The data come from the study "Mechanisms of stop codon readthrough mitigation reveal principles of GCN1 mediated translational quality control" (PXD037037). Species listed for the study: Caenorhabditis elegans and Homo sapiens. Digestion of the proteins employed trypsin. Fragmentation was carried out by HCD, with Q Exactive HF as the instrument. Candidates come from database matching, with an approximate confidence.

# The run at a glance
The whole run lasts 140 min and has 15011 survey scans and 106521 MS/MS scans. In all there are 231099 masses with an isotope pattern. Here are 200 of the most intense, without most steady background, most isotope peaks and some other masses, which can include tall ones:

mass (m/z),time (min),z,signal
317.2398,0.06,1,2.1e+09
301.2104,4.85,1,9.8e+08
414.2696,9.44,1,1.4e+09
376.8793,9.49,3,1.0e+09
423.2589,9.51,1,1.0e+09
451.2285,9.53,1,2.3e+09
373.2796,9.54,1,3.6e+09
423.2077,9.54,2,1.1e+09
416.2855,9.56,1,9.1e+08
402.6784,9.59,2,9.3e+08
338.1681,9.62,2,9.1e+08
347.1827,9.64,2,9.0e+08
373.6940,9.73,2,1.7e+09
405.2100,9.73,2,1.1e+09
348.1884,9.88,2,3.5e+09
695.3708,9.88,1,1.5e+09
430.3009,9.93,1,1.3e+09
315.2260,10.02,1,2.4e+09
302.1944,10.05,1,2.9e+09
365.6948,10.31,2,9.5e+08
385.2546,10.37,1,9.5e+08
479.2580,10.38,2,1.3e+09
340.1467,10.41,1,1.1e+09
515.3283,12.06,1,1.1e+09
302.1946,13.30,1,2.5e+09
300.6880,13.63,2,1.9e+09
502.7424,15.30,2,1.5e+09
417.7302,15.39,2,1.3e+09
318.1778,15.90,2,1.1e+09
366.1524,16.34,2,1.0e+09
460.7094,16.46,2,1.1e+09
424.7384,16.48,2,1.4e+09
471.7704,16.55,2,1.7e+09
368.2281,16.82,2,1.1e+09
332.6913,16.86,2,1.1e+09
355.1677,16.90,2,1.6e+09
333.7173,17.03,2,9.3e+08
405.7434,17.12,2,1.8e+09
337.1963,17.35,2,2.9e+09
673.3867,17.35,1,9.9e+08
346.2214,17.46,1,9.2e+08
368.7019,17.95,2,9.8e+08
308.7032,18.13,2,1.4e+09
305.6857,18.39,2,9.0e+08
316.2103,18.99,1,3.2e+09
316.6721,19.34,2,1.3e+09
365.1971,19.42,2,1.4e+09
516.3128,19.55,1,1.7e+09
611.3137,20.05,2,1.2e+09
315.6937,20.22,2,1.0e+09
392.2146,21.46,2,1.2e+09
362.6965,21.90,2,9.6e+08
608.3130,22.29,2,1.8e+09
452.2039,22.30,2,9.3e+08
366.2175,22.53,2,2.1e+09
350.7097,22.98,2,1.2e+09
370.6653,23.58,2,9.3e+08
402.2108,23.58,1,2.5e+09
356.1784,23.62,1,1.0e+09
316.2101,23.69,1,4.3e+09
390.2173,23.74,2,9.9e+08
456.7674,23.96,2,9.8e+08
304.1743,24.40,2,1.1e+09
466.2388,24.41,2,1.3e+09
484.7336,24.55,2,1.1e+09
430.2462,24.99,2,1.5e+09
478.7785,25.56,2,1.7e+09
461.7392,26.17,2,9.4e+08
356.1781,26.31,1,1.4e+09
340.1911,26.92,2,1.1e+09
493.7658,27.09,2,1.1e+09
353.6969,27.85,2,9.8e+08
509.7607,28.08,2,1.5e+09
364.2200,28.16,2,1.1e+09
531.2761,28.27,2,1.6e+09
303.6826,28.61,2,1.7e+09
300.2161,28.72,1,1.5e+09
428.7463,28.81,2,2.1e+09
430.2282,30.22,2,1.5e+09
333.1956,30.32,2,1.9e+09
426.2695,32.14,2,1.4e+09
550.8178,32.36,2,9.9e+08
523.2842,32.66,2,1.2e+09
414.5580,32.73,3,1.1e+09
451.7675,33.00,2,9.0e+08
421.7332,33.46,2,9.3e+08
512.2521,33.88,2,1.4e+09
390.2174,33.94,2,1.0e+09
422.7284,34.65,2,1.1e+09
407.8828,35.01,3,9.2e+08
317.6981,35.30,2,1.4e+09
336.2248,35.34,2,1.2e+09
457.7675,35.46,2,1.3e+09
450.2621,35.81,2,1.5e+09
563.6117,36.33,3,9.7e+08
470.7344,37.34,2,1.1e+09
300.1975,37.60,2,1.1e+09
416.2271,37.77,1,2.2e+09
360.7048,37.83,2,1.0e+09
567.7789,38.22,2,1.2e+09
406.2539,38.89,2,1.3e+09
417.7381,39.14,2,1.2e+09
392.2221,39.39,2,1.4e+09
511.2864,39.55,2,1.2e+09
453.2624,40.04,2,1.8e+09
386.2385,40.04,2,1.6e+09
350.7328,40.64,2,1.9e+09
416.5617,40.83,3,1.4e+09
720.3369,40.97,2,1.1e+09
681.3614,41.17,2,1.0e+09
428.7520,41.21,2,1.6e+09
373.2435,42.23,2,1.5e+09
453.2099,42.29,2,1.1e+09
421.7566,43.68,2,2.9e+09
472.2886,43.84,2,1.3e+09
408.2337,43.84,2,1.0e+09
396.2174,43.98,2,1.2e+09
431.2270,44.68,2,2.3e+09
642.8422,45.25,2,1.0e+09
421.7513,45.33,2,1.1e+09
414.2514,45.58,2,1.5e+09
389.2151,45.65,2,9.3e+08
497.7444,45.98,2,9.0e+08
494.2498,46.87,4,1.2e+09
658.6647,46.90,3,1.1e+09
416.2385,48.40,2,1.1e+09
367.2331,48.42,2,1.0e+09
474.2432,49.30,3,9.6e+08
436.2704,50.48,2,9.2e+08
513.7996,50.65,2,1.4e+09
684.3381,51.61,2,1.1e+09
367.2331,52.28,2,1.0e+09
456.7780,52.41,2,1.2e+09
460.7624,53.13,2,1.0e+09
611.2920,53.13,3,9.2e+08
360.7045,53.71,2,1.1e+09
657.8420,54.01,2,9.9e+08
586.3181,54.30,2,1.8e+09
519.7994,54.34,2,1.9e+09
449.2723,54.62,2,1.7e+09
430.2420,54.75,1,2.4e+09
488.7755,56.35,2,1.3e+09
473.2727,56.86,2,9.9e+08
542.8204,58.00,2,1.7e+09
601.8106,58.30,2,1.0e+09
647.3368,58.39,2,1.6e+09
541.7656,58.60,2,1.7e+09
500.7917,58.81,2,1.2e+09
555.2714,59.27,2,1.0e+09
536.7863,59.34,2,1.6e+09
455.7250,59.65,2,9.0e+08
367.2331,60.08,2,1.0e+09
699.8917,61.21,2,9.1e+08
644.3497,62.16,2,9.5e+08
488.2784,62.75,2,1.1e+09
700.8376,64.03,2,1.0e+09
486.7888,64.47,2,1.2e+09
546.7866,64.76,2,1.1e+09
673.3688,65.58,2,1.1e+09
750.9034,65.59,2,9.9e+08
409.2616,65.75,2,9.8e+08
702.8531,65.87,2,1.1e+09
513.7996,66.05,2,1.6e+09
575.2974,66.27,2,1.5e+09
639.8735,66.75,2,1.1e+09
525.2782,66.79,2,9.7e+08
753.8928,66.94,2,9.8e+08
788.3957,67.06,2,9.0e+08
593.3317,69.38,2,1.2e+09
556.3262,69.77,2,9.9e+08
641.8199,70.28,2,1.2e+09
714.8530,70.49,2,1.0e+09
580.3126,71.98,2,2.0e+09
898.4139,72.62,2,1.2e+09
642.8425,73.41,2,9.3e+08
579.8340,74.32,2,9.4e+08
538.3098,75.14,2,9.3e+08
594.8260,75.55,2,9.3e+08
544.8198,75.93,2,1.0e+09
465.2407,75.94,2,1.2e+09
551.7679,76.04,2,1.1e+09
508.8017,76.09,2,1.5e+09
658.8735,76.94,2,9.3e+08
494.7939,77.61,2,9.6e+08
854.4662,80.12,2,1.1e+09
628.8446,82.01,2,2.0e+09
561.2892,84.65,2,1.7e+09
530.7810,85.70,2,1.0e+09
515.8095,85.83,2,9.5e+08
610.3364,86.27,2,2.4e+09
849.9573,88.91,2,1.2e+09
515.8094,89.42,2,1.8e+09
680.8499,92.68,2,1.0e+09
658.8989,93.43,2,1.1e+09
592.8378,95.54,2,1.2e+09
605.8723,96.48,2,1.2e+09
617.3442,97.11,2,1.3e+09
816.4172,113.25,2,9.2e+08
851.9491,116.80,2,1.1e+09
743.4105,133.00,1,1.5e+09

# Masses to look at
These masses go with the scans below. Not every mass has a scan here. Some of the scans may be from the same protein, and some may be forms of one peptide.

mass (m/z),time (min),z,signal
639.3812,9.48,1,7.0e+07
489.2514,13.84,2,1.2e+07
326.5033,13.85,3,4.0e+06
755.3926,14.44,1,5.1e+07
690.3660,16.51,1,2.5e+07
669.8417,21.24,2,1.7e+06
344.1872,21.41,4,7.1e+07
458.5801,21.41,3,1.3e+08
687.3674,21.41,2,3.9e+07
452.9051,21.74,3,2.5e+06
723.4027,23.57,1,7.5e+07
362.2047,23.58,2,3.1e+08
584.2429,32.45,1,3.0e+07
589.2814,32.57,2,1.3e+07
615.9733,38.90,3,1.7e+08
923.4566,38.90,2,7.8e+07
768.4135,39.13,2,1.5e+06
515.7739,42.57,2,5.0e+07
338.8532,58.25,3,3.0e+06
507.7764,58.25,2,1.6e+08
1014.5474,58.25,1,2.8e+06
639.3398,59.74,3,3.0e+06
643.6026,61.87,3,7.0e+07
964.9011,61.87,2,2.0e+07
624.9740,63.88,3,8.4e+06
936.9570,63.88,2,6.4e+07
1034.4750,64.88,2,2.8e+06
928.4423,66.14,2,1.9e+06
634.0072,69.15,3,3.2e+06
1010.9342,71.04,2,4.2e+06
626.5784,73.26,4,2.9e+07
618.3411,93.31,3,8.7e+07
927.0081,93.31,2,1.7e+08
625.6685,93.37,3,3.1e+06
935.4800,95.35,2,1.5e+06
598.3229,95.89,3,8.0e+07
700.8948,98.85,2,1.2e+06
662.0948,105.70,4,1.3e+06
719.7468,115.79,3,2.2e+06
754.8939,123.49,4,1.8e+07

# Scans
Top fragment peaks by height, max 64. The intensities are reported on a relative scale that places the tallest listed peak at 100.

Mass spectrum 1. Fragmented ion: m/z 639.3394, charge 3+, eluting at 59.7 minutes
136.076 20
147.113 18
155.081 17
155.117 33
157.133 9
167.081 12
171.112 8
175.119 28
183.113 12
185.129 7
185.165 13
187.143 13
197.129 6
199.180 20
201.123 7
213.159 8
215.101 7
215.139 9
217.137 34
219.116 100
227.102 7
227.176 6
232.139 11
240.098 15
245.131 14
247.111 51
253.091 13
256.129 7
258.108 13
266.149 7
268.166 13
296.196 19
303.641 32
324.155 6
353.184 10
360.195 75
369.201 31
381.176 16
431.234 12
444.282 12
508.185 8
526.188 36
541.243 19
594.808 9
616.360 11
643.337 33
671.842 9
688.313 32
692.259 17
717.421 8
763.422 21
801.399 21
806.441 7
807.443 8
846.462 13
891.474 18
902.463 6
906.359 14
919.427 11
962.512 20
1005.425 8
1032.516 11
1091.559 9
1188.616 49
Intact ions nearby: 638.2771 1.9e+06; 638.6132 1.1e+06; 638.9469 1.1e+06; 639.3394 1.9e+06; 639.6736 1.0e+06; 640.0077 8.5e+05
Sequence: M[Oxidation]VIITGPPEAQFK[Carbamidomethyl]AQGR (fairly confident)
Source protein: Insulin-like growth factor 2 mRNA-binding protein 1 (IGF2BP1, Q9NZI8, Homo sapiens) (or a close relative)
Annotated peaks: 155.081: internal GP | 175.119: y1 | 183.113: b2-CH4SO | 185.165: internal VI-CO | 187.143: internal IT-CO | 197.129: internal IT-H2O | 199.180: internal II-CO | 213.159: internal VI | 215.139: internal IT | 219.116: a2 | 227.102: internal PE | 227.176: internal II | 232.139: y2 | 247.111: b2 | 256.129: internal TGP | 296.196: b3-CH4SO | 324.155: internal PPE | 353.184: internal TGPP | 360.195: b3 | 381.176: internal GPPE | 431.234: y4 | 594.808: y10²⁺ | 616.360: y5 | 643.337: y11²⁺ | 671.842: y12²⁺ | 763.422: y6 | 807.443: b8-H2O | 891.474: y7 | 962.512: y8 | 1091.559: y9 | 1188.616: y10

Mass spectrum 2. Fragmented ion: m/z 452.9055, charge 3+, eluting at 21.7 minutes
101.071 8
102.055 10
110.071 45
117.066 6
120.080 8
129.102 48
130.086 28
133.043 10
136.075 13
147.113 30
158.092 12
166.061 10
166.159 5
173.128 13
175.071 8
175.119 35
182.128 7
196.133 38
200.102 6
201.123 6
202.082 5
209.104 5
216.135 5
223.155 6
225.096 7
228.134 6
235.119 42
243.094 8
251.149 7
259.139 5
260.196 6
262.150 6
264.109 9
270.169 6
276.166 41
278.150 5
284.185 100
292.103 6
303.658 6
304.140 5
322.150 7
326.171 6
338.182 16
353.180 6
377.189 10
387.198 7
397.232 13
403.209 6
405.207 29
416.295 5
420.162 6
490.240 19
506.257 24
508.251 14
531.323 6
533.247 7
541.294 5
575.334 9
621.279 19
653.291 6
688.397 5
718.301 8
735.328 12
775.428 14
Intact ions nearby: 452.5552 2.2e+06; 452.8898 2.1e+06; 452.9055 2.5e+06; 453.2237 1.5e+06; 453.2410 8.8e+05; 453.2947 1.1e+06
Sequence: LNGHQ[Ammonia-loss]LENHALK (doubtful); or LNGHQLEN[Ammonia-loss]HALK (doubtful)
Source protein: Insulin-like growth factor 2 mRNA-binding protein 1 (IGF2BP1, Q9NZI8, Homo sapiens), if the peptide is right
Annotated peaks for the leading candidate: 102.055: imm. E | 110.071: imm. H | 129.102: y1-H2O | 130.086: y1-NH3 | 147.113: y1 | 228.134: b2 | 260.196: y2 | 533.247: b5

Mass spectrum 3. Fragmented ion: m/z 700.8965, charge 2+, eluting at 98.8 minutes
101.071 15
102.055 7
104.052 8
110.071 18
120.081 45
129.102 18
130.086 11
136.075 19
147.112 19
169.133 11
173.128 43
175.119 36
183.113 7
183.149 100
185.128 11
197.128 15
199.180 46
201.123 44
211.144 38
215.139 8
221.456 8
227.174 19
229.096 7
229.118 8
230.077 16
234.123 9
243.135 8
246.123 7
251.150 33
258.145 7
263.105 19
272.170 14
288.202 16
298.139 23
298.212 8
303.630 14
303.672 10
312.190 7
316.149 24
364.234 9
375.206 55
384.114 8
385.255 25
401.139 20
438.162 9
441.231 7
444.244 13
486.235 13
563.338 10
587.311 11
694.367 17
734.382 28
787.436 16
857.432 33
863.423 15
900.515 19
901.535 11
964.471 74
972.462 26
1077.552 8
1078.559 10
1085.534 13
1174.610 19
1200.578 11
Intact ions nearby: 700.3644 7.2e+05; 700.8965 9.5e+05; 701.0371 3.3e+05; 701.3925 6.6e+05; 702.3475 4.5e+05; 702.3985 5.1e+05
Sequence: ILPITEFSDIPR (fairly confident)
Source protein: Lamina-associated polypeptide 2, isoforms beta/gamma (TMPO, P42167, Homo sapiens)
Annotated peaks: 102.055: imm. E | 120.081: imm. F | 175.119: y1 | 199.180: a2 | 227.174: b2 | 272.170: y2 | 298.139: internal SDI-H2O | 312.190: internal PIT | 316.149: internal SDI | 385.255: y3 | 441.231: internal PITE | 587.311: y5 | 734.382: y6 | 863.423: y7 | 964.471: y8 | 1077.552: y9 | 1078.559: y9 iso1 | 1174.610: y10

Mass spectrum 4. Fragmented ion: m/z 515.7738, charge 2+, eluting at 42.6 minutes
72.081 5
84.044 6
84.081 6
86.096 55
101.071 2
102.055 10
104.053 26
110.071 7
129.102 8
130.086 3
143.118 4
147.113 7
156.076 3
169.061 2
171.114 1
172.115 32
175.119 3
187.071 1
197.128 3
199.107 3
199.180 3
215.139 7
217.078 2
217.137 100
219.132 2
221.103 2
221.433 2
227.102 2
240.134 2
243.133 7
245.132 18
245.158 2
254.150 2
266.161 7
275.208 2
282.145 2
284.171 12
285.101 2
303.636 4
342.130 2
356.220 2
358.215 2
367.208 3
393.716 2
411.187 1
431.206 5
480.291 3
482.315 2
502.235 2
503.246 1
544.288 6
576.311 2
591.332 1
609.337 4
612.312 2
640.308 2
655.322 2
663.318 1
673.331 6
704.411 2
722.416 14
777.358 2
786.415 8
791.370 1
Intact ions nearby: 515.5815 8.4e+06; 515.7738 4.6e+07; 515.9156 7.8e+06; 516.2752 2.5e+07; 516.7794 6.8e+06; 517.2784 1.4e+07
Sequence: MILEIM[Oxidation]HK (confident)
Source protein: Insulin-like growth factor 2 mRNA-binding protein 1 (IGF2BP1, Q9NZI8, Homo sapiens)
Annotated peaks: 84.044: imm. E-H2O | 84.081: imm. K-NH3 | 86.096: imm. L/I | 102.055: imm. E | 104.053: imm. M | 110.071: imm. H | 129.102: y1-H2O | 130.086: y1-NH3 | 147.113: y1 | 215.139: internal LE-CO | 217.137: a2 | 243.133: internal LE | 245.132: b2 | 266.161: y2-H2O | 284.171: y2 | 285.101: internal M[Oxidation]H | 356.220: internal ILE | 358.215: b3 | 367.208: y3-CH4SO | 393.716: y6²⁺ | 431.206: y3 | 480.291: y4-CH4SO | 544.288: y4 | 609.337: y5-CH4SO | 655.322: y5-H2O | 673.331: y5 | 722.416: y6-CH4SO | 786.415: y6

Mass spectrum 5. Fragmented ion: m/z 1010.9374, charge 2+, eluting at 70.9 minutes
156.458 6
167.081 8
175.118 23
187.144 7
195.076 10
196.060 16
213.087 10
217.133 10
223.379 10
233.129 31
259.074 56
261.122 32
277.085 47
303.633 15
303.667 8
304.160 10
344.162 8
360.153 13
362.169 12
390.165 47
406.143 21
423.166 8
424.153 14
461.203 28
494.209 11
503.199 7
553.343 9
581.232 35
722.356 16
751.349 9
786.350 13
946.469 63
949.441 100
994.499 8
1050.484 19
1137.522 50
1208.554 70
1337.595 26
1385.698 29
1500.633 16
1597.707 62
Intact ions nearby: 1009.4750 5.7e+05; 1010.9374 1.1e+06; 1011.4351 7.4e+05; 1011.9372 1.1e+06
Sequence: none found

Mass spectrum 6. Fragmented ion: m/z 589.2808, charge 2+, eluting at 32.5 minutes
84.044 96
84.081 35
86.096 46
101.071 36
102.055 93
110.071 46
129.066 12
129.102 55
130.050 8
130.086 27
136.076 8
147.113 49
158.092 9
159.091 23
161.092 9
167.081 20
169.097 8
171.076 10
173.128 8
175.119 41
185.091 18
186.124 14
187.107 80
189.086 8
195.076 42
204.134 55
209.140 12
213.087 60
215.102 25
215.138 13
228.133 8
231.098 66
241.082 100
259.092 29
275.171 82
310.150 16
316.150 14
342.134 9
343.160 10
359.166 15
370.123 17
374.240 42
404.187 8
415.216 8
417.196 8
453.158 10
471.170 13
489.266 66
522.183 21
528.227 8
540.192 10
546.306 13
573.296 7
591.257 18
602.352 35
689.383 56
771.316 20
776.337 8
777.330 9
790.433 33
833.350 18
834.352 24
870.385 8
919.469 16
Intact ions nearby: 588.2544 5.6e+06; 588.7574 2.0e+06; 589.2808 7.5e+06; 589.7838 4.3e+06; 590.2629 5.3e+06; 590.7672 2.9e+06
Sequence: EEETSIDVAGK (confident)
Source protein: Monocarboxylate transporter 1 (SLC16A1, P53985, Homo sapiens)
Annotated peaks: 84.044: imm. E-H2O | 84.081: imm. K-NH3 | 86.096: imm. L/I | 101.071: internal AG-CO | 102.055: a1 | 129.066: internal AG | 129.102: y1-H2O | 130.086: y1-NH3 | 147.113: y1 | 161.092: internal TS-CO | 171.076: internal TS-H2O | 186.124: y2-H2O | 187.107: y2-NH3 | 189.086: internal TS | 204.134: y2 | 215.102: internal DV | 228.133: internal VAG | 231.098: a2 | 241.082: b2-H2O | 259.092: b2 | 275.171: y3 | 316.150: internal SID | 343.160: internal DVAG | 370.123: b3-H2O | 374.240: y4 | 415.216: internal SIDV | 417.196: internal TSID | 471.170: b4-H2O | 489.266: y5 | 602.352: y6 | 689.383: y7 | 790.433: y8 | 919.469: y9

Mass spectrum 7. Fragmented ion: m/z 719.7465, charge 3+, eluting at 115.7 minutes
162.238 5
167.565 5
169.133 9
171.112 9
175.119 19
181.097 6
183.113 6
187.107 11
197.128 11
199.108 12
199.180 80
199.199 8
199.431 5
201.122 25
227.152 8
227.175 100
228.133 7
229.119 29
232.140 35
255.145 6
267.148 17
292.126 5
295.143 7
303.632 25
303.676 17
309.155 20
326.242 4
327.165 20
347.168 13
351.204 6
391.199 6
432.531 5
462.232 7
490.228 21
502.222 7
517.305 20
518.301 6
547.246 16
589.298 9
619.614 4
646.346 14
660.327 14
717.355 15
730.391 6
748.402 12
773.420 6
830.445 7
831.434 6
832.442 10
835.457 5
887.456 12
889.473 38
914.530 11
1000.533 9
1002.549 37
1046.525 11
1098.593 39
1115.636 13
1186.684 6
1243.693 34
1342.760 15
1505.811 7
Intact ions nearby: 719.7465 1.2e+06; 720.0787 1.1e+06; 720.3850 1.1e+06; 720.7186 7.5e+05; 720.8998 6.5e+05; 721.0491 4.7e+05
Sequence: LLVPTQYVGAIIGK[Carboxymethyl]EGATIR (leaning)
Source protein: Insulin-like growth factor 2 mRNA-binding protein 1 (IGF2BP1, Q9NZI8, Homo sapiens), if the peptide is right
Annotated peaks: 169.133: internal VP-CO | 171.112: internal IG | 175.119: y1 | 181.097: internal PT-H2O | 197.128: internal VP | 199.108: internal PT | 199.180: a2 | 227.175: b2 | 228.133: internal VGA | 292.126: internal QY | 309.155: internal PTQ-H2O | 326.242: b3 | 327.165: internal PTQ | 490.228: internal PTQY | 517.305: y5 | 589.298: internal PTQYV | 646.346: y6 | 832.442: y7 | 889.473: y8 | 914.530: b8 | 1002.549: y9 | 1098.593: y10-NH3 | 1115.636: y10 | 1186.684: y11 | 1243.693: y12 | 1342.760: y13 | 1505.811: y14

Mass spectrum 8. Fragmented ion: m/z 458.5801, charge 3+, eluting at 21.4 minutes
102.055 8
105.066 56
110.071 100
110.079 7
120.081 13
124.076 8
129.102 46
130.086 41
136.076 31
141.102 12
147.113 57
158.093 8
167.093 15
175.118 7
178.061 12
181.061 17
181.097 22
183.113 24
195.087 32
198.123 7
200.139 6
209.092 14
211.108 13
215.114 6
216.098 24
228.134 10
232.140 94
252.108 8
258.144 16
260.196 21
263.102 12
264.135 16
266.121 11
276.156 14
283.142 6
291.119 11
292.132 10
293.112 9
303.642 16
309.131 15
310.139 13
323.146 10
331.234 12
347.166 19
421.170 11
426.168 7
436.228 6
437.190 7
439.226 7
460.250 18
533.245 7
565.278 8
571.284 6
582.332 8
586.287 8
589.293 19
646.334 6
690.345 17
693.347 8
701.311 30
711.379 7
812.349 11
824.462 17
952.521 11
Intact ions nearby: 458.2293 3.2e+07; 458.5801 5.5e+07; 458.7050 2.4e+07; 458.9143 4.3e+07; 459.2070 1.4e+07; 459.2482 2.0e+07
Sequence: LNGHQLENHALK (confident)
Source protein: Insulin-like growth factor 2 mRNA-binding protein 1 (IGF2BP1, Q9NZI8, Homo sapiens)
Annotated peaks: 102.055: imm. E | 110.071: imm. H | 129.102: y1-H2O | 130.086: y1-NH3 | 147.113: y1 | 200.139: a2 | 211.108: b2-NH3 | 228.134: b2 | 260.196: y2 | 309.131: internal NGH | 323.146: internal GHQ | 331.234: y3 | 436.228: internal GHQL | 437.190: internal NGHQ | 533.245: b5-NH3 | 582.332: y5 | 646.334: b6-NH3 | 711.379: y6 | 824.462: y7 | 952.521: y8

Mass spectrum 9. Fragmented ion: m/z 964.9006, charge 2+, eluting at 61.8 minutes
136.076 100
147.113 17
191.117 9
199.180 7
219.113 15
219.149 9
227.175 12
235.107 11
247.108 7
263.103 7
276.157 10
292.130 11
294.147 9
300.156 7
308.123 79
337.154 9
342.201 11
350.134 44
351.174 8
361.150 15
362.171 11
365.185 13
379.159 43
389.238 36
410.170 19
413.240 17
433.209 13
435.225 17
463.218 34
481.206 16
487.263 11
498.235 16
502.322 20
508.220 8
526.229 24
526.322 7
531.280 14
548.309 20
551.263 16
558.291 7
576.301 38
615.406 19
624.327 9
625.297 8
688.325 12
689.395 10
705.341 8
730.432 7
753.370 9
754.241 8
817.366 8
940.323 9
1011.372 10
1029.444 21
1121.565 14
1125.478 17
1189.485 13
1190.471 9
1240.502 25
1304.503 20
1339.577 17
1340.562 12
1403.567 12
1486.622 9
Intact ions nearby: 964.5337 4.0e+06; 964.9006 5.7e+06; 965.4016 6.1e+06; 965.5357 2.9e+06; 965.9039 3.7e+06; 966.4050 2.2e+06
Sequence: SGYAFVDC[Carbamidomethyl]PDEHWAM[Oxidation]K (confident)
Source protein: Insulin-like growth factor 2 mRNA-binding protein 1 (IGF2BP1, Q9NZI8, Homo sapiens)
Annotated peaks: 136.076: imm. Y | 147.113: y1 | 292.130: internal GYA | 294.147: y2 | 308.123: b3 | 361.150: b4-H2O | 362.171: internal FVD | 365.185: y3 | 379.159: b4 | 433.209: internal AFVD | 487.263: y4-CH4SO | 498.235: a5 | 508.220: b5-H2O | 526.229: b5 | 551.263: y4 | 624.327: y5-CH4SO | 625.297: b6 | 688.325: y5 | 753.370: y6-CH4SO | 817.366: y6 | 1029.444: y8 | 1125.478: y9-CH4SO | 1189.485: y9 | 1240.502: y10-CH4SO | 1304.503: y10 | 1339.577: y11-CH4SO | 1403.567: y11

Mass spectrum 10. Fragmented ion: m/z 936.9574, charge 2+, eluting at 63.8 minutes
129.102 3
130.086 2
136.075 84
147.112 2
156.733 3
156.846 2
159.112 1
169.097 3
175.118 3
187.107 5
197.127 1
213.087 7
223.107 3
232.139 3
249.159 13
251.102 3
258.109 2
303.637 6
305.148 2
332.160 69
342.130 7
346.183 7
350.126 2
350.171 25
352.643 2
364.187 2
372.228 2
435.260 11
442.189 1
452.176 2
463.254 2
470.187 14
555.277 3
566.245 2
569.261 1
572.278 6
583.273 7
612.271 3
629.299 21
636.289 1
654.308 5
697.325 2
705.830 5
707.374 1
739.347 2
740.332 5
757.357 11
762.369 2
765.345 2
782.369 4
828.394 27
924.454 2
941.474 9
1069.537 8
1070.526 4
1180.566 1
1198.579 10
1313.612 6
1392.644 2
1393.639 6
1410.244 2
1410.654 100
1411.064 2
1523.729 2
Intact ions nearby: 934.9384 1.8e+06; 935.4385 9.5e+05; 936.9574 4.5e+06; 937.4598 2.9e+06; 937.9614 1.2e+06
Sequence: VSYIPDEQIAQGPENGR (confident)
Source protein: Insulin-like growth factor 2 mRNA-binding protein 1 (IGF2BP1, Q9NZI8, Homo sapiens)
Annotated peaks: 136.075: imm. Y | 159.112: a2 | 169.097: b2-H2O | 175.118: y1 | 187.107: b2 | 213.087: internal PD | 223.107: internal SY-CO | 232.139: y2 | 251.102: internal SY | 258.109: internal EQ | 332.160: b3-H2O | 342.130: internal PDE | 346.183: y3 | 350.171: b3 | 364.187: internal SYI | 435.260: a4 | 463.254: b4 | 470.187: internal PDEQ | 572.278: y5 | 583.273: internal PDEQI | 612.271: y6-NH3 | 629.299: y6 | 654.308: internal PDEQIA | 697.325: y13-NH3²⁺ | 705.830: y13²⁺ | 739.347: y7-H2O | 740.332: y7-NH3 | 757.357: y7 | 762.369: y14²⁺ | 828.394: y8 | 924.454: y9-NH3 | 941.474: y9 | 1069.537: y10 | 1180.566: y11-H2O | 1198.579: y11 | 1313.612: y12 | 1392.644: y13-H2O | 1393.639: y13-NH3 | 1410.654: y13 | 1523.729: y14

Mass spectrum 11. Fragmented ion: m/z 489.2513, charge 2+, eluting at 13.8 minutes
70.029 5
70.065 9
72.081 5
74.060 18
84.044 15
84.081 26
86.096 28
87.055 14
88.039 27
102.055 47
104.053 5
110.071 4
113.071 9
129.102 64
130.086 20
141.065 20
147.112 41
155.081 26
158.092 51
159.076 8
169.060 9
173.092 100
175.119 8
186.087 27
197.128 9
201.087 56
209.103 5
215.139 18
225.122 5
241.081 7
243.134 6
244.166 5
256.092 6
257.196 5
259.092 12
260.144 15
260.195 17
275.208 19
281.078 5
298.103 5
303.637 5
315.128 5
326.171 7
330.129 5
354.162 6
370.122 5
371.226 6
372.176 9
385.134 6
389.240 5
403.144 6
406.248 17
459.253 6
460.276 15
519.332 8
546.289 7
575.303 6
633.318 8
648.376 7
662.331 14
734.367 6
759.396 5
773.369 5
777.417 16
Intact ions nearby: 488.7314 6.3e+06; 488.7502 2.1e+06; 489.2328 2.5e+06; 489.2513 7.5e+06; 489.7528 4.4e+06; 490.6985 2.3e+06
Sequence: AEEEIMKK (fairly confident)
Source protein: Insulin-like growth factor 2 mRNA-binding protein 3 (IGF2BP3, O00425, Homo sapiens)
Annotated peaks: 84.044: imm. E-H2O | 84.081: imm. K-NH3 | 86.096: imm. L/I | 102.055: imm. E | 104.053: imm. M | 129.102: y1-H2O | 130.086: y1-NH3 | 147.112: y1 | 173.092: a2 | 201.087: b2 | 257.196: y2-H2O | 275.208: y2 | 330.129: b3 | 372.176: internal EEI | 406.248: y3 | 519.332: y4 | 648.376: y5 | 777.417: y6

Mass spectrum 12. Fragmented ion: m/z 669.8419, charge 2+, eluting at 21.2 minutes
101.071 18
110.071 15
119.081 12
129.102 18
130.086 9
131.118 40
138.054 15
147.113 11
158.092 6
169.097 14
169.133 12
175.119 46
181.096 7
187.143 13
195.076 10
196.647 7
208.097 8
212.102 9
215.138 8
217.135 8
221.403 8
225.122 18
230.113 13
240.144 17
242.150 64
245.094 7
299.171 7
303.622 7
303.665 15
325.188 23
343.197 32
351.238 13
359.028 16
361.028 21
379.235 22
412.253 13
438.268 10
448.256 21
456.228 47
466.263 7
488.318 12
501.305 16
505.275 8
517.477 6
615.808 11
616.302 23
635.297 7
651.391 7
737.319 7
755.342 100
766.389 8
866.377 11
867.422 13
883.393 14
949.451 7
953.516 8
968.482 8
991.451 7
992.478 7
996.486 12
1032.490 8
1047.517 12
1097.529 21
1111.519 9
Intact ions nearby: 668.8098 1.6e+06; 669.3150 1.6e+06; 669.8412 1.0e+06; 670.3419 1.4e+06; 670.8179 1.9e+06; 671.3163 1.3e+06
Sequence: LQTLQPSDHGSR (confident)
Source protein: Mitochondrial glycine transporter (SLC25A38, Q96DW6, Homo sapiens)
Annotated peaks: 101.071: imm. Q | 110.071: imm. H | 158.092: y1-NH3 | 175.119: y1 | 187.143: internal TL-CO | 212.102: internal QT-H2O | 215.138: internal TL | 225.122: b2-NH3 | 230.113: internal QT | 242.150: b2 | 325.188: b3-H2O | 343.197: b3 | 438.268: b4-H2O | 456.228: y4 | 755.342: y7 | 866.377: y8-NH3 | 883.393: y8 | 996.486: y9 | 1097.529: y10

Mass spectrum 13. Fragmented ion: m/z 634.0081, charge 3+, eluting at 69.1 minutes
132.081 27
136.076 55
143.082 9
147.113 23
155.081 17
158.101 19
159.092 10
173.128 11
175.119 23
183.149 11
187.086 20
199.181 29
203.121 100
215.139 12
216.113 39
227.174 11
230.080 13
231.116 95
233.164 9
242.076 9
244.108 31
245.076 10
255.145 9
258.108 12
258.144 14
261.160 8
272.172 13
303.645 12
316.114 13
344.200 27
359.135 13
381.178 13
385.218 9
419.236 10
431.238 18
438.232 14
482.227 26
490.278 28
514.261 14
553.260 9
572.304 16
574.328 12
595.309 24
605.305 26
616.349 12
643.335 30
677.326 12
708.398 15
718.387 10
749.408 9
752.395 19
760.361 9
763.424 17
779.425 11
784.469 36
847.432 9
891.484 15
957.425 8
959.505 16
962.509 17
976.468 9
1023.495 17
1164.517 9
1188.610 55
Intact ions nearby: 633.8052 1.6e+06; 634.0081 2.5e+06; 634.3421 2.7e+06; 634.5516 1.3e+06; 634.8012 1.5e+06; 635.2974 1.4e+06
Against scan 1, the neutral mass is about 15.99 Da lighter. Recurring here: that scan's y1, y4, y5, y6, y7, y8, y10 and y11²⁺. Shifted by that mass: that scan's b2 to 231.116, b3 to 344.200.
Sequence: MVIITGPPEAQFK[Carbamidomethyl]AQGR (fairly confident)
Source protein: Insulin-like growth factor 2 mRNA-binding protein 1 (IGF2BP1, Q9NZI8, Homo sapiens) (or a close relative)
Annotated peaks: 175.119: y1 | 203.121: a2 | 231.116: b2 | 344.200: b3 | 381.178: internal GPPE | 385.218: internal K[Carbamidomethyl]AQ | 431.238: y4 | 616.349: y5 | 643.335: y11²⁺ | 763.424: y6 | 891.484: y7 | 962.509: y8 | 1188.610: y10

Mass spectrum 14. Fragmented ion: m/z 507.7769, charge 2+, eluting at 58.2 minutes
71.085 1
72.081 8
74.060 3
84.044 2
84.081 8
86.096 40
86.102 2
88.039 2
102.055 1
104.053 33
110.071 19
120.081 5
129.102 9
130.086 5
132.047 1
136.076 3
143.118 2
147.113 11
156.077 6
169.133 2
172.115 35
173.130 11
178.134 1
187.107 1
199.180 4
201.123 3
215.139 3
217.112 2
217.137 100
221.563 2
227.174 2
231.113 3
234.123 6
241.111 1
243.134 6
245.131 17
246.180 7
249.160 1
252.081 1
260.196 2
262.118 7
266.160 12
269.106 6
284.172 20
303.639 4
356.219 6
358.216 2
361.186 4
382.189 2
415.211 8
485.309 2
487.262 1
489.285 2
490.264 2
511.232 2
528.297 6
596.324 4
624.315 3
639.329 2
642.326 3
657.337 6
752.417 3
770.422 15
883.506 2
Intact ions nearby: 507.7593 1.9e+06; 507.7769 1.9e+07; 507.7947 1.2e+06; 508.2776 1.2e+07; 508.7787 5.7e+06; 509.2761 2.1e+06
Relative to scan 4, this peptide measures about 15.99 Da lighter. Recurring here: scan 4's b2, b3, y1 and y2. Moved by the same mass: scan 4's y3 to 415.211, y4 to 528.297, y5 to 657.337, y6 to 770.422.
Sequence: MILEIMHK (confident)
Source protein: Insulin-like growth factor 2 mRNA-binding protein 1 (IGF2BP1, Q9NZI8, Homo sapiens)
Annotated peaks: 84.044: imm. E-H2O | 84.081: imm. K-NH3 | 86.096: imm. L/I | 102.055: imm. E | 104.053: imm. M | 110.071: imm. H | 129.102: y1-H2O | 130.086: y1-NH3 | 147.113: y1 | 199.180: internal IL-CO | 215.139: internal LE-CO | 217.137: a2 | 227.174: internal IL | 241.111: internal MH-CO | 243.134: internal LE | 245.131: b2 | 266.160: y2-H2O | 269.106: internal MH | 284.172: y2 | 356.219: internal ILE | 358.216: b3 | 382.189: internal IMH | 415.211: y3 | 487.262: b4 | 511.232: internal EIMH | 528.297: y4 | 639.329: y5-H2O | 657.337: y5 | 752.417: y6-H2O | 770.422: y6 | 883.506: y7

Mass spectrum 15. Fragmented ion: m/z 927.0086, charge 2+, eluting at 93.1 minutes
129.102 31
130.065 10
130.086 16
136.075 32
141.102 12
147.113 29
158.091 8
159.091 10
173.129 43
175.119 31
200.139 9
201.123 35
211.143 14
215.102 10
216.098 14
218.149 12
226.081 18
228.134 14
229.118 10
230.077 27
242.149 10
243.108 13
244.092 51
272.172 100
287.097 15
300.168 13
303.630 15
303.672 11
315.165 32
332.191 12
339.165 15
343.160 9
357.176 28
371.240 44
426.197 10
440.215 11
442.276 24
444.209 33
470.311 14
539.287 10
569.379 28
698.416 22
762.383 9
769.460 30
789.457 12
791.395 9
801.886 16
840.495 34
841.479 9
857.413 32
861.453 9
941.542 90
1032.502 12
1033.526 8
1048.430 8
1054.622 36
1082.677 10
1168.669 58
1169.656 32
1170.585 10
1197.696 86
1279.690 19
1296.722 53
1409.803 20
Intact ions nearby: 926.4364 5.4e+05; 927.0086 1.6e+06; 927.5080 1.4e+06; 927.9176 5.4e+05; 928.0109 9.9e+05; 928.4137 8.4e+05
Sequence: TVNELQNLTAAEVVVPR (confident)
Source protein: Insulin-like growth factor 2 mRNA-binding protein 1 (IGF2BP1, Q9NZI8, Homo sapiens)
Annotated peaks: 158.091: y1-NH3 | 173.129: a2 | 175.119: y1 | 200.139: internal NL-CO | 201.123: b2 | 216.098: internal NE-CO | 226.081: internal NE-H2O | 228.134: internal NL | 229.118: internal EV | 242.149: internal LQ | 243.108: internal QN | 244.092: internal NE | 272.172: y2 | 315.165: b3 | 339.165: internal NEL-H2O | 343.160: internal VNE | 357.176: internal NEL | 371.240: y3 | 426.197: b4-H2O | 444.209: b4 | 470.311: y4 | 539.287: b5-H2O | 569.379: y5 | 698.416: y6 | 769.460: y7 | 840.495: y8 | 941.542: y9 | 1054.622: y10 | 1168.669: y11 | 1279.690: y12-NH3 | 1296.722: y12 | 1409.803: y13

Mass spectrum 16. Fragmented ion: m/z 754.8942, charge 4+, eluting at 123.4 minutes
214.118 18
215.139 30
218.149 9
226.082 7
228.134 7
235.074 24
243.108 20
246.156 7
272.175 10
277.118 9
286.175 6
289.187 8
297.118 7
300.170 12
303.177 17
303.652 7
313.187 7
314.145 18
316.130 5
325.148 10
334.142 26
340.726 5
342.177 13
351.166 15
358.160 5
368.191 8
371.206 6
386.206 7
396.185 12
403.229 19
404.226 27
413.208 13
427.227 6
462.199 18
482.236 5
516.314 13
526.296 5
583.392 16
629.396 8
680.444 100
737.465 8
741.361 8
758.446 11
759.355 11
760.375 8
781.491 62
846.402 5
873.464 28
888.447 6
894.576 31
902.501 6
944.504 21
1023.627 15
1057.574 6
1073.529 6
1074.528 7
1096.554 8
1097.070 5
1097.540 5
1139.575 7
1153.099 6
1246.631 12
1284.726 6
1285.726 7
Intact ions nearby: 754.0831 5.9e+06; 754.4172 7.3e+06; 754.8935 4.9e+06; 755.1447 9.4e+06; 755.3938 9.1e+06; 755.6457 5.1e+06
Sequence: LAQLIIEYLLHC[Carbamidomethyl]QDC[Carbamidomethyl]LSASVAQLEAR selected as M+2 (tentative); or HIPLAPGSDWRDLPNIEVRLSDGTMAR (doubtful)
Source protein: Cilium assembly protein DZIP1L (DZIP1L, Q8IYY4, Homo sapiens), if the peptide is right
Annotated peaks for the leading candidate: 246.156: y2 | 313.187: b3 | 781.491: b7 | 873.464: y8 | 944.504: y9

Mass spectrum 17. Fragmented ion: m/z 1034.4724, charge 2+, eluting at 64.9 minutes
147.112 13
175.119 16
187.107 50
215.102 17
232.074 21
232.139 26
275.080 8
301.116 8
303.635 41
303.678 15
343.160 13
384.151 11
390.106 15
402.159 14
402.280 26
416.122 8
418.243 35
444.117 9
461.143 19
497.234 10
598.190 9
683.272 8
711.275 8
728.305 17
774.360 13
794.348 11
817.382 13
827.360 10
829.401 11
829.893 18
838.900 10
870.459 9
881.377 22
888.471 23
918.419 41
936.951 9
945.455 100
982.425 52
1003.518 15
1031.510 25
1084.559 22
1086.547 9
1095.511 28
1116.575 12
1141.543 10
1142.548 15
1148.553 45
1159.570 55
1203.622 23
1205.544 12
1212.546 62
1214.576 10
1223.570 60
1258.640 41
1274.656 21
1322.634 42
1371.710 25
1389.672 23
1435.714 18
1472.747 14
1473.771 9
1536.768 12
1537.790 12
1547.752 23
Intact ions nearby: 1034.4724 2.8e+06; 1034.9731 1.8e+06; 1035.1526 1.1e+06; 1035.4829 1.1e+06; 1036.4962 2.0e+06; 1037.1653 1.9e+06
Sequence: AC[Carbamidomethyl]NDATLVQITSNM[Oxidation]DSVGR (confident)
Source protein: Guanine nucleotide-binding protein subunit beta-4 (GNB4, Q9HAV0, Homo sapiens)
Annotated peaks: 175.119: y1 | 232.074: b2 | 232.139: y2 | 301.116: internal NDA | 390.106: internal C[Carbamidomethyl]ND | 402.159: internal NDAT | 418.243: y4 | 444.117: b4-NH3 | 461.143: b4 | 728.305: b7-H2O | 794.348: y7 | 817.382: y8-CH4SO | 827.360: b8-H2O | 881.377: y8 | 982.425: y9 | 1031.510: y10-CH4SO | 1095.511: y10 | 1159.570: y11-CH4SO | 1205.544: y11-H2O | 1223.570: y11 | 1258.640: y12-CH4SO | 1322.634: y12 | 1435.714: y13 | 1536.768: y14

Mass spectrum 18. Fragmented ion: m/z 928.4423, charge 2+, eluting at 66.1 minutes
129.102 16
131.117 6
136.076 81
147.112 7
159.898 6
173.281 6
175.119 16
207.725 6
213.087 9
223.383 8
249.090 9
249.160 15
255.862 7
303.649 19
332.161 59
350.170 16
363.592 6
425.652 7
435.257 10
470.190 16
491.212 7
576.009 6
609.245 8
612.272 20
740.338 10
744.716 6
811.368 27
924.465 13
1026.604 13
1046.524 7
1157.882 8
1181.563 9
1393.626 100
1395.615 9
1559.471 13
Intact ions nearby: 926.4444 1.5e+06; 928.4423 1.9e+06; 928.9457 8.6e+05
Against scan 10, the neutral mass is about 17.03 Da lighter. Recurring here: scan 10's b3 and y1. Moved by the same mass: scan 10's y6 to 612.272, y7 to 740.338, y8 to 811.368, y11 to 1181.563, y13 to 1393.626.
Sequence: VSYIPDEQIAQGPEN[Ammonia-loss]GR (leaning)
Source protein: Insulin-like growth factor 2 mRNA-binding protein 1 (IGF2BP1, Q9NZI8, Homo sapiens), if the peptide is right
Annotated peaks: 136.076: imm. Y | 175.119: y1 | 213.087: internal PD | 332.161: b3-H2O | 350.170: b3 | 470.190: internal PDEQ | 612.272: y6 | 740.338: y7 | 811.368: y8 | 924.465: y9 | 1181.563: y11 | 1393.626: y13

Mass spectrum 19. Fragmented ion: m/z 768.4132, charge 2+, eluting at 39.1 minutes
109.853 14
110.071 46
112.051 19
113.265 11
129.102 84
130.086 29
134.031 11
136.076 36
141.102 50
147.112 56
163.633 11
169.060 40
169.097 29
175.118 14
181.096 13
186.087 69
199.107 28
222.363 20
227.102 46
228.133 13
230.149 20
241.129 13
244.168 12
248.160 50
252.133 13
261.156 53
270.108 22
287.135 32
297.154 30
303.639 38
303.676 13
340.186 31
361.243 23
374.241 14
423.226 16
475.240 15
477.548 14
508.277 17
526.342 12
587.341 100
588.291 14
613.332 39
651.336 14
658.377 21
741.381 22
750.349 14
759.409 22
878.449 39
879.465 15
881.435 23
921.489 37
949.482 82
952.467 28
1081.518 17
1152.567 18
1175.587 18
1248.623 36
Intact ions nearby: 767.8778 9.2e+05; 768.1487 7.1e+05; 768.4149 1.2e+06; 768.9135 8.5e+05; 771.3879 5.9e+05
Sequence: IDRLDGAHAPELTK (confident)
Source protein: Glutaredoxin-3 (GLRX3, O76003, Homo sapiens)
Annotated peaks: 110.071: imm. H | 129.102: y1-H2O | 130.086: y1-NH3 | 147.112: y1 | 230.149: y2-H2O | 248.160: y2 | 340.186: internal PEL | 361.243: y3 | 475.240: b9²⁺ | 587.341: y5 | 588.291: b11²⁺ | 613.332: b5 | 658.377: y6 | 741.381: b7 | 759.409: precursor-H2O²⁺ | 878.449: b8 | 921.489: a9 | 949.482: b9 | 1175.587: b11
Likely interfering peptide: GQTPAQAETNYLNK/2 at m/z 767.88, with 186.087: b2 | 261.156: y2 | 287.135: b3 | 374.241: y3 | 881.435: y7 | 952.467: y8 | 1248.623: y11

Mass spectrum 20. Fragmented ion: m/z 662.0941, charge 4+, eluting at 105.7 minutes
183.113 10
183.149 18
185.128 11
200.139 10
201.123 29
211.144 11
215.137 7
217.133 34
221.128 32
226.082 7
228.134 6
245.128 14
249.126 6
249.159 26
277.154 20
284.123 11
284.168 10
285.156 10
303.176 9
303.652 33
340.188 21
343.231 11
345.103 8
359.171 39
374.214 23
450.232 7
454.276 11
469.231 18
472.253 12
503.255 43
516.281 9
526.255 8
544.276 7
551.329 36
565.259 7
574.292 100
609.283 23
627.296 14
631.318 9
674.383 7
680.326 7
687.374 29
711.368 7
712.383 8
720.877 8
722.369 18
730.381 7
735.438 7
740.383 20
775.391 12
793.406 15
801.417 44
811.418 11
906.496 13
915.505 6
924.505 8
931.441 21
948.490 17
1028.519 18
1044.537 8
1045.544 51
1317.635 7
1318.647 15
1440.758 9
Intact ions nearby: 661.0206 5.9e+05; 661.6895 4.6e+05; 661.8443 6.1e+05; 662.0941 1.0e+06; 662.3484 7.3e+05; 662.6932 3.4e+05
Sequence: LYIGNLNESVTPADLEK[Carboxymethyl]VFAEHK (doubtful)
Source protein: Insulin-like growth factor 2 mRNA-binding protein 1 (IGF2BP1, Q9NZI8, Homo sapiens), if the peptide is right
Annotated peaks: 249.159: a2 | 277.154: b2 | 284.168: y2 | 450.232: y7-NH3²⁺ | 544.276: b5-NH3 | 631.318: y5 | 674.383: b6 | 712.383: y6-H2O | 730.381: y6 | 1028.519: y8-NH3 | 1045.544: y8

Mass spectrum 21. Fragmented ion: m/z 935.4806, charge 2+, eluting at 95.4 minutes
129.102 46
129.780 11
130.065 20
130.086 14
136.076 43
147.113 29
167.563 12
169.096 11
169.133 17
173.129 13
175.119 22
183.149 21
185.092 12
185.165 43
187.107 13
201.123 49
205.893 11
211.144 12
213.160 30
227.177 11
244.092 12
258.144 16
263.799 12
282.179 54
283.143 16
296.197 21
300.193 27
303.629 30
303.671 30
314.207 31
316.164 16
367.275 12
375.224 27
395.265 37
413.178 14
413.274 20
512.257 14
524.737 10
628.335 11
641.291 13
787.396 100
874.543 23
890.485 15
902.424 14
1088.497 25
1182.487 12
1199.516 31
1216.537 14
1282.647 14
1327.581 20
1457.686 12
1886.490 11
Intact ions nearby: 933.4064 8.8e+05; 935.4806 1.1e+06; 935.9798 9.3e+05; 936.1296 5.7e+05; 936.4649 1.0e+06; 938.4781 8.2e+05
Sequence: VISLLQQGEDPWEVEK (confident)
Source protein: Zinc finger protein 354A (ZNF354A, O60765, Homo sapiens) (or a close relative)
Annotated peaks: 129.102: y1-H2O | 130.086: y1-NH3 | 147.113: y1 | 173.129: internal IS-CO | 185.165: a2 | 201.123: internal IS | 213.160: b2 | 227.177: internal LL | 258.144: y2-H2O | 282.179: b3-H2O | 296.197: internal ISL-H2O | 300.193: b3 | 314.207: internal ISL | 375.224: y3 | 395.265: b4-H2O | 413.274: b4 | 641.291: internal PWEVE | 787.396: y6 | 902.424: y7 | 1088.497: y9 | 1199.516: y10-NH3 | 1216.537: y10 | 1327.581: y11-NH3 | 1457.686: y12

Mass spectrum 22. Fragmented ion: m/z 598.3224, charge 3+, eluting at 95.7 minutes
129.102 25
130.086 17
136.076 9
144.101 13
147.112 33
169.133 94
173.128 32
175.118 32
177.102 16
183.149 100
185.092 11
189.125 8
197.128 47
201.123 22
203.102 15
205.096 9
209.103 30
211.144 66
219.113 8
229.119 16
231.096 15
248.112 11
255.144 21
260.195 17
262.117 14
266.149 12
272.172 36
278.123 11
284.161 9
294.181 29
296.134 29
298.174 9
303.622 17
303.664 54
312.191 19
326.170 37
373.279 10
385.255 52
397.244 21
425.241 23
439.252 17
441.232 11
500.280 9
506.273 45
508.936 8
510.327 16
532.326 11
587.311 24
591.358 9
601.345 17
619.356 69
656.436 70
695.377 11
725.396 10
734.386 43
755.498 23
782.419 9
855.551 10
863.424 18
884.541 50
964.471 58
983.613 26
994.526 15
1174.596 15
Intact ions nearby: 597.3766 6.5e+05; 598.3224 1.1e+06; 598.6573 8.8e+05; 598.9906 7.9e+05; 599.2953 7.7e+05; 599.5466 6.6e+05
Relative to scan 3, the neutral mass is about 392.17 Da heavier. Shared peaks include that scan's y1, y2, y3, y5, y6, y7, y8 and y10. Shifted by that mass: that scan's b2 to 619.356 (b6 here).
Sequence: HASPILPITEFSDIPR (confident)
Source protein: Lamina-associated polypeptide 2, isoforms beta/gamma (TMPO, P42167, Homo sapiens)
Annotated peaks: 175.118: y1 | 209.103: b2 | 255.144: y2-NH3 | 272.172: y2 | 278.123: b3-H2O | 294.181: internal PIT-H2O | 296.134: b3 | 298.174: internal SPI | 312.191: internal PIT | 326.170: internal DIP | 385.255: y3 | 441.232: internal PITE | 500.280: y4 | 506.273: b5 | 587.311: y5 | 591.358: a6 | 601.345: b6-H2O | 619.356: b6 | 734.386: y6 | 863.424: y7 | 964.471: y8 | 1174.596: y10

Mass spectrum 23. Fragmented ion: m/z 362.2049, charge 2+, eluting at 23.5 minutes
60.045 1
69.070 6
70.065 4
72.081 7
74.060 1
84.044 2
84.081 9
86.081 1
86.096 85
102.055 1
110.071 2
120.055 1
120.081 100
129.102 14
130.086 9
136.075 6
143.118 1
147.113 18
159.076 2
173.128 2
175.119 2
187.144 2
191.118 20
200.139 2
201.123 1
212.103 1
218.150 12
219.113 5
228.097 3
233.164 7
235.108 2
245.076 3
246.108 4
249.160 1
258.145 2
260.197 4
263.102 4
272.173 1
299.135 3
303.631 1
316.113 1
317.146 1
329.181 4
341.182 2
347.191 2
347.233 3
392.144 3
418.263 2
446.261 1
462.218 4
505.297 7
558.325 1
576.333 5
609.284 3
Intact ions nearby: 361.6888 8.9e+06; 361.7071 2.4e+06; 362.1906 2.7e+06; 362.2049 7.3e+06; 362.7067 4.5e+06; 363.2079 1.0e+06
Sequence: FASASIK (fairly confident)
Source protein: Insulin-like growth factor 2 mRNA-binding protein 1 (IGF2BP1, Q9NZI8, Homo sapiens) (or a close relative)
Annotated peaks: 60.045: imm. S | 84.081: imm. K-NH3 | 86.096: imm. L/I | 120.081: imm. F | 129.102: y1-H2O | 130.086: y1-NH3 | 147.113: y1 | 159.076: internal AS | 191.118: a2 | 201.123: y4-NH3²⁺ | 219.113: b2 | 228.097: internal SAS-H2O | 246.108: internal SAS | 260.197: y2 | 317.146: internal ASAS | 418.263: y4 | 505.297: y5 | 558.325: y6-H2O | 576.333: y6

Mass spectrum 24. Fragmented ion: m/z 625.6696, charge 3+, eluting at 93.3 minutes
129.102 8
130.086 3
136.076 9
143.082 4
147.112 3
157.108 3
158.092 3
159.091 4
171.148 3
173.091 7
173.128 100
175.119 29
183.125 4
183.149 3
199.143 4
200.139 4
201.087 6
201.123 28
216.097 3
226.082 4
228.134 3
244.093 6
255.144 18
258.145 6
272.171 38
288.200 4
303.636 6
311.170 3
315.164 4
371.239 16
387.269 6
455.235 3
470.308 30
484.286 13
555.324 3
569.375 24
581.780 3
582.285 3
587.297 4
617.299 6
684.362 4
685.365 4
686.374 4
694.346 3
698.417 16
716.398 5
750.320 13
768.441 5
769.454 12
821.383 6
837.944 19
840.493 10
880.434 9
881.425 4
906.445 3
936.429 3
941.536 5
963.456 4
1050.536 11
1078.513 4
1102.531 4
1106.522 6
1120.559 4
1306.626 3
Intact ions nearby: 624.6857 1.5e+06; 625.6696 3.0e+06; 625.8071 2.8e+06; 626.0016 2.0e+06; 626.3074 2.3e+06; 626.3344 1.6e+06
Compared with scan 15, the neutral mass is about 21.98 Da heavier. Shared peaks include scan 15's y2, y3, y4, y5, y6, y7, y8 and y9.
Sequence: TVNELQNLTAAEVVVPR with a sodium ion in place of a proton (+21.982 Da) (unlocalised) (fairly confident)
Source protein: Insulin-like growth factor 2 mRNA-binding protein 1 (IGF2BP1, Q9NZI8, Homo sapiens)
Annotated peaks: 143.082: internal AA | 157.108: y1-H2O | 158.092: y1-NH3 | 171.148: internal VV-CO | 173.091: internal TA | 173.128: a2 | 175.119: y1 | 199.143: internal VV | 200.139: internal NL-CO | 201.087: internal AE | 201.123: b2 | 228.134: internal NL | 255.144: y2-NH3 | 272.171: y2 | 315.164: b3 | 371.239: y3 | 470.308: y4 | 569.375: y5 | 698.417: y6 | 769.454: y7 | 821.383: b7 | 837.944: y15²⁺ | 840.493: y8 | 941.536: y9 | 1306.626: b12

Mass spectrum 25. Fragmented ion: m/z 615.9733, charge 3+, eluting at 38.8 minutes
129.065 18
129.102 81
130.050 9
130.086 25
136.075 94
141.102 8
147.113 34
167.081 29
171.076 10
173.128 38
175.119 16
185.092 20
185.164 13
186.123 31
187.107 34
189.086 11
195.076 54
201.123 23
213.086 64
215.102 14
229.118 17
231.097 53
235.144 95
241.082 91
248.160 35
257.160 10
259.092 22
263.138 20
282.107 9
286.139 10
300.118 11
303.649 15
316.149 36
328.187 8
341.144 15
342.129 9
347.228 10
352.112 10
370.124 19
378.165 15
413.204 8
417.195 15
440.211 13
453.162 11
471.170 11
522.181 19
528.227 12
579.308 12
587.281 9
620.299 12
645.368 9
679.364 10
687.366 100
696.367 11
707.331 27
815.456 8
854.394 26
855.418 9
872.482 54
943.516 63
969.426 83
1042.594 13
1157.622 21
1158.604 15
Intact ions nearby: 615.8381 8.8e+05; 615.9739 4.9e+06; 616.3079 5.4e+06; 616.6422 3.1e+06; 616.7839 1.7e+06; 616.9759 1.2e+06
Relative to scan 6, this peptide measures about 668.35 Da heavier. Shared peaks include that scan's b2 and y1. Shifted by that mass: scan 6's y2 to 872.482 (y8 here), y3 to 943.516 (y9 here), y4 to 1042.594 (y10 here), y5 to 1157.622 (y11 here).
Sequence: EEETSIDVAGKPNEVTK (confident)
Source protein: Monocarboxylate transporter 1 (SLC16A1, P53985, Homo sapiens)
Annotated peaks: 129.102: y1-H2O | 130.086: y1-NH3 | 147.113: y1 | 231.097: a2 | 241.082: b2-H2O | 248.160: y2 | 257.160: internal AGK | 259.092: b2 | 286.139: internal DVA | 316.149: internal SID | 328.187: internal IDV | 341.144: internal PNE | 347.228: y3 | 370.124: b3-H2O | 417.195: internal TSID | 440.211: internal PNEV | 471.170: b4-H2O | 579.308: y11²⁺ | 679.364: y13²⁺ | 687.366: y6 | 815.456: y7 | 872.482: y8 | 943.516: y9 | 1042.594: y10 | 1157.622: y11

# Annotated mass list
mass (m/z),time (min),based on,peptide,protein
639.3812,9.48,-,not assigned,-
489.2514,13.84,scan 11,AEEEIMKK,IGF2BP3
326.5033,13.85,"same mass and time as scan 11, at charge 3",AEEEIMKK,IGF2BP3
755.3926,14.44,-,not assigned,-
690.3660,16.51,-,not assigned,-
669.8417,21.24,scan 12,LQTLQPSDHGSR,SLC25A38
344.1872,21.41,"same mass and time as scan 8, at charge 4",LNGHQLENHALK,IGF2BP1
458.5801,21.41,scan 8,LNGHQLENHALK,IGF2BP1
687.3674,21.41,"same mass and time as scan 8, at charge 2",LNGHQLENHALK,IGF2BP1
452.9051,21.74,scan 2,LNGHQ[Ammonia-loss]LENHALK (only a guess),"IGF2BP1, if the peptide is right"
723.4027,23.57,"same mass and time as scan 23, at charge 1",FASASIK,IGF2BP1 (or a close relative)
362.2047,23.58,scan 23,FASASIK,IGF2BP1 (or a close relative)
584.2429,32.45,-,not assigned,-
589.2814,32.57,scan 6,EEETSIDVAGK,SLC16A1
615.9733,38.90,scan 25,EEETSIDVAGKPNEVTK,SLC16A1
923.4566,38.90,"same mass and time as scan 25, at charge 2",EEETSIDVAGKPNEVTK,SLC16A1
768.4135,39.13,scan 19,IDRLDGAHAPELTK,GLRX3
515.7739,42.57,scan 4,MILEIM[Oxidation]HK,IGF2BP1
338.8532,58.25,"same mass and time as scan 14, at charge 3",MILEIMHK,IGF2BP1
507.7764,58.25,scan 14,MILEIMHK,IGF2BP1
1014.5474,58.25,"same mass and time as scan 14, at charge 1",MILEIMHK,IGF2BP1
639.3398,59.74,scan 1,M[Oxidation]VIITGPPEAQFK[Carbamidomethyl]AQGR,IGF2BP1 (or a close relative)
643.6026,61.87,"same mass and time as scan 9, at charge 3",SGYAFVDC[Carbamidomethyl]PDEHWAM[Oxidation]K,IGF2BP1
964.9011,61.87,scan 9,SGYAFVDC[Carbamidomethyl]PDEHWAM[Oxidation]K,IGF2BP1
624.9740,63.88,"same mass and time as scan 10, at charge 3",VSYIPDEQIAQGPENGR,IGF2BP1
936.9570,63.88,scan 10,VSYIPDEQIAQGPENGR,IGF2BP1
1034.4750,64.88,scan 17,AC[Carbamidomethyl]NDATLVQITSNM[Oxidation]DSVGR,GNB4
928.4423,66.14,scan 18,VSYIPDEQIAQGPEN[Ammonia-loss]GR (uncertain),"IGF2BP1, if the peptide is right"
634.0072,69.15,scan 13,MVIITGPPEAQFK[Carbamidomethyl]AQGR,IGF2BP1 (or a close relative)
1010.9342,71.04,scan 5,not assigned,-
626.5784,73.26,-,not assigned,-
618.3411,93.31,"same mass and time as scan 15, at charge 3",TVNELQNLTAAEVVVPR,IGF2BP1
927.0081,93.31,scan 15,TVNELQNLTAAEVVVPR,IGF2BP1
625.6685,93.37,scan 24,TVNELQNLTAAEVVVPR + a sodium ion in place of a proton (+21.982 Da) (site open),IGF2BP1
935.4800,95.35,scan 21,VISLLQQGEDPWEVEK,ZNF354A (or a close relative)
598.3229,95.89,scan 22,HASPILPITEFSDIPR,TMPO
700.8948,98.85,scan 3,ILPITEFSDIPR,TMPO
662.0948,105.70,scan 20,LYIGNLNESVTPADLEK[Carboxymethyl]VFAEHK (only a guess),"IGF2BP1, if the peptide is right"
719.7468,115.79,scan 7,LLVPTQYVGAIIGK[Carboxymethyl]EGATIR (uncertain),"IGF2BP1, if the peptide is right"
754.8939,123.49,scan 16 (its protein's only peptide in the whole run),LAQLIIEYLLHC[Carbamidomethyl]QDC[Carbamidomethyl]LSASVAQLEAR selected as M+2 (only a guess),"DZIP1L, if the peptide is right (rests on one peptide)"

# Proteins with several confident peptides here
- Scans 1, 4, 8, 9, 10, 13, 14, 15, 23 and 24: 7 peptides of Insulin-like growth factor 2 mRNA-binding protein 1 (IGF2BP1, Q9NZI8, Homo sapiens). These scans cover residues 37-52, 139-167, 259-266, 434-440, 453-469 and 509-525 of its 577 residues. 2 of the peptides could also come from a close relative. Scans 2, 7, 18 and 20 may belong here too.
- Scans 3 and 22: 2 peptides of Lamina-associated polypeptide 2, isoforms beta/gamma (TMPO, P42167, Homo sapiens). These scans cover residues 304-319 of its 454 residues.
- Scans 6 and 25: 2 peptides of Monocarboxylate transporter 1 (SLC16A1, P53985, Homo sapiens). These scans cover residues 463-479 of its 500 residues.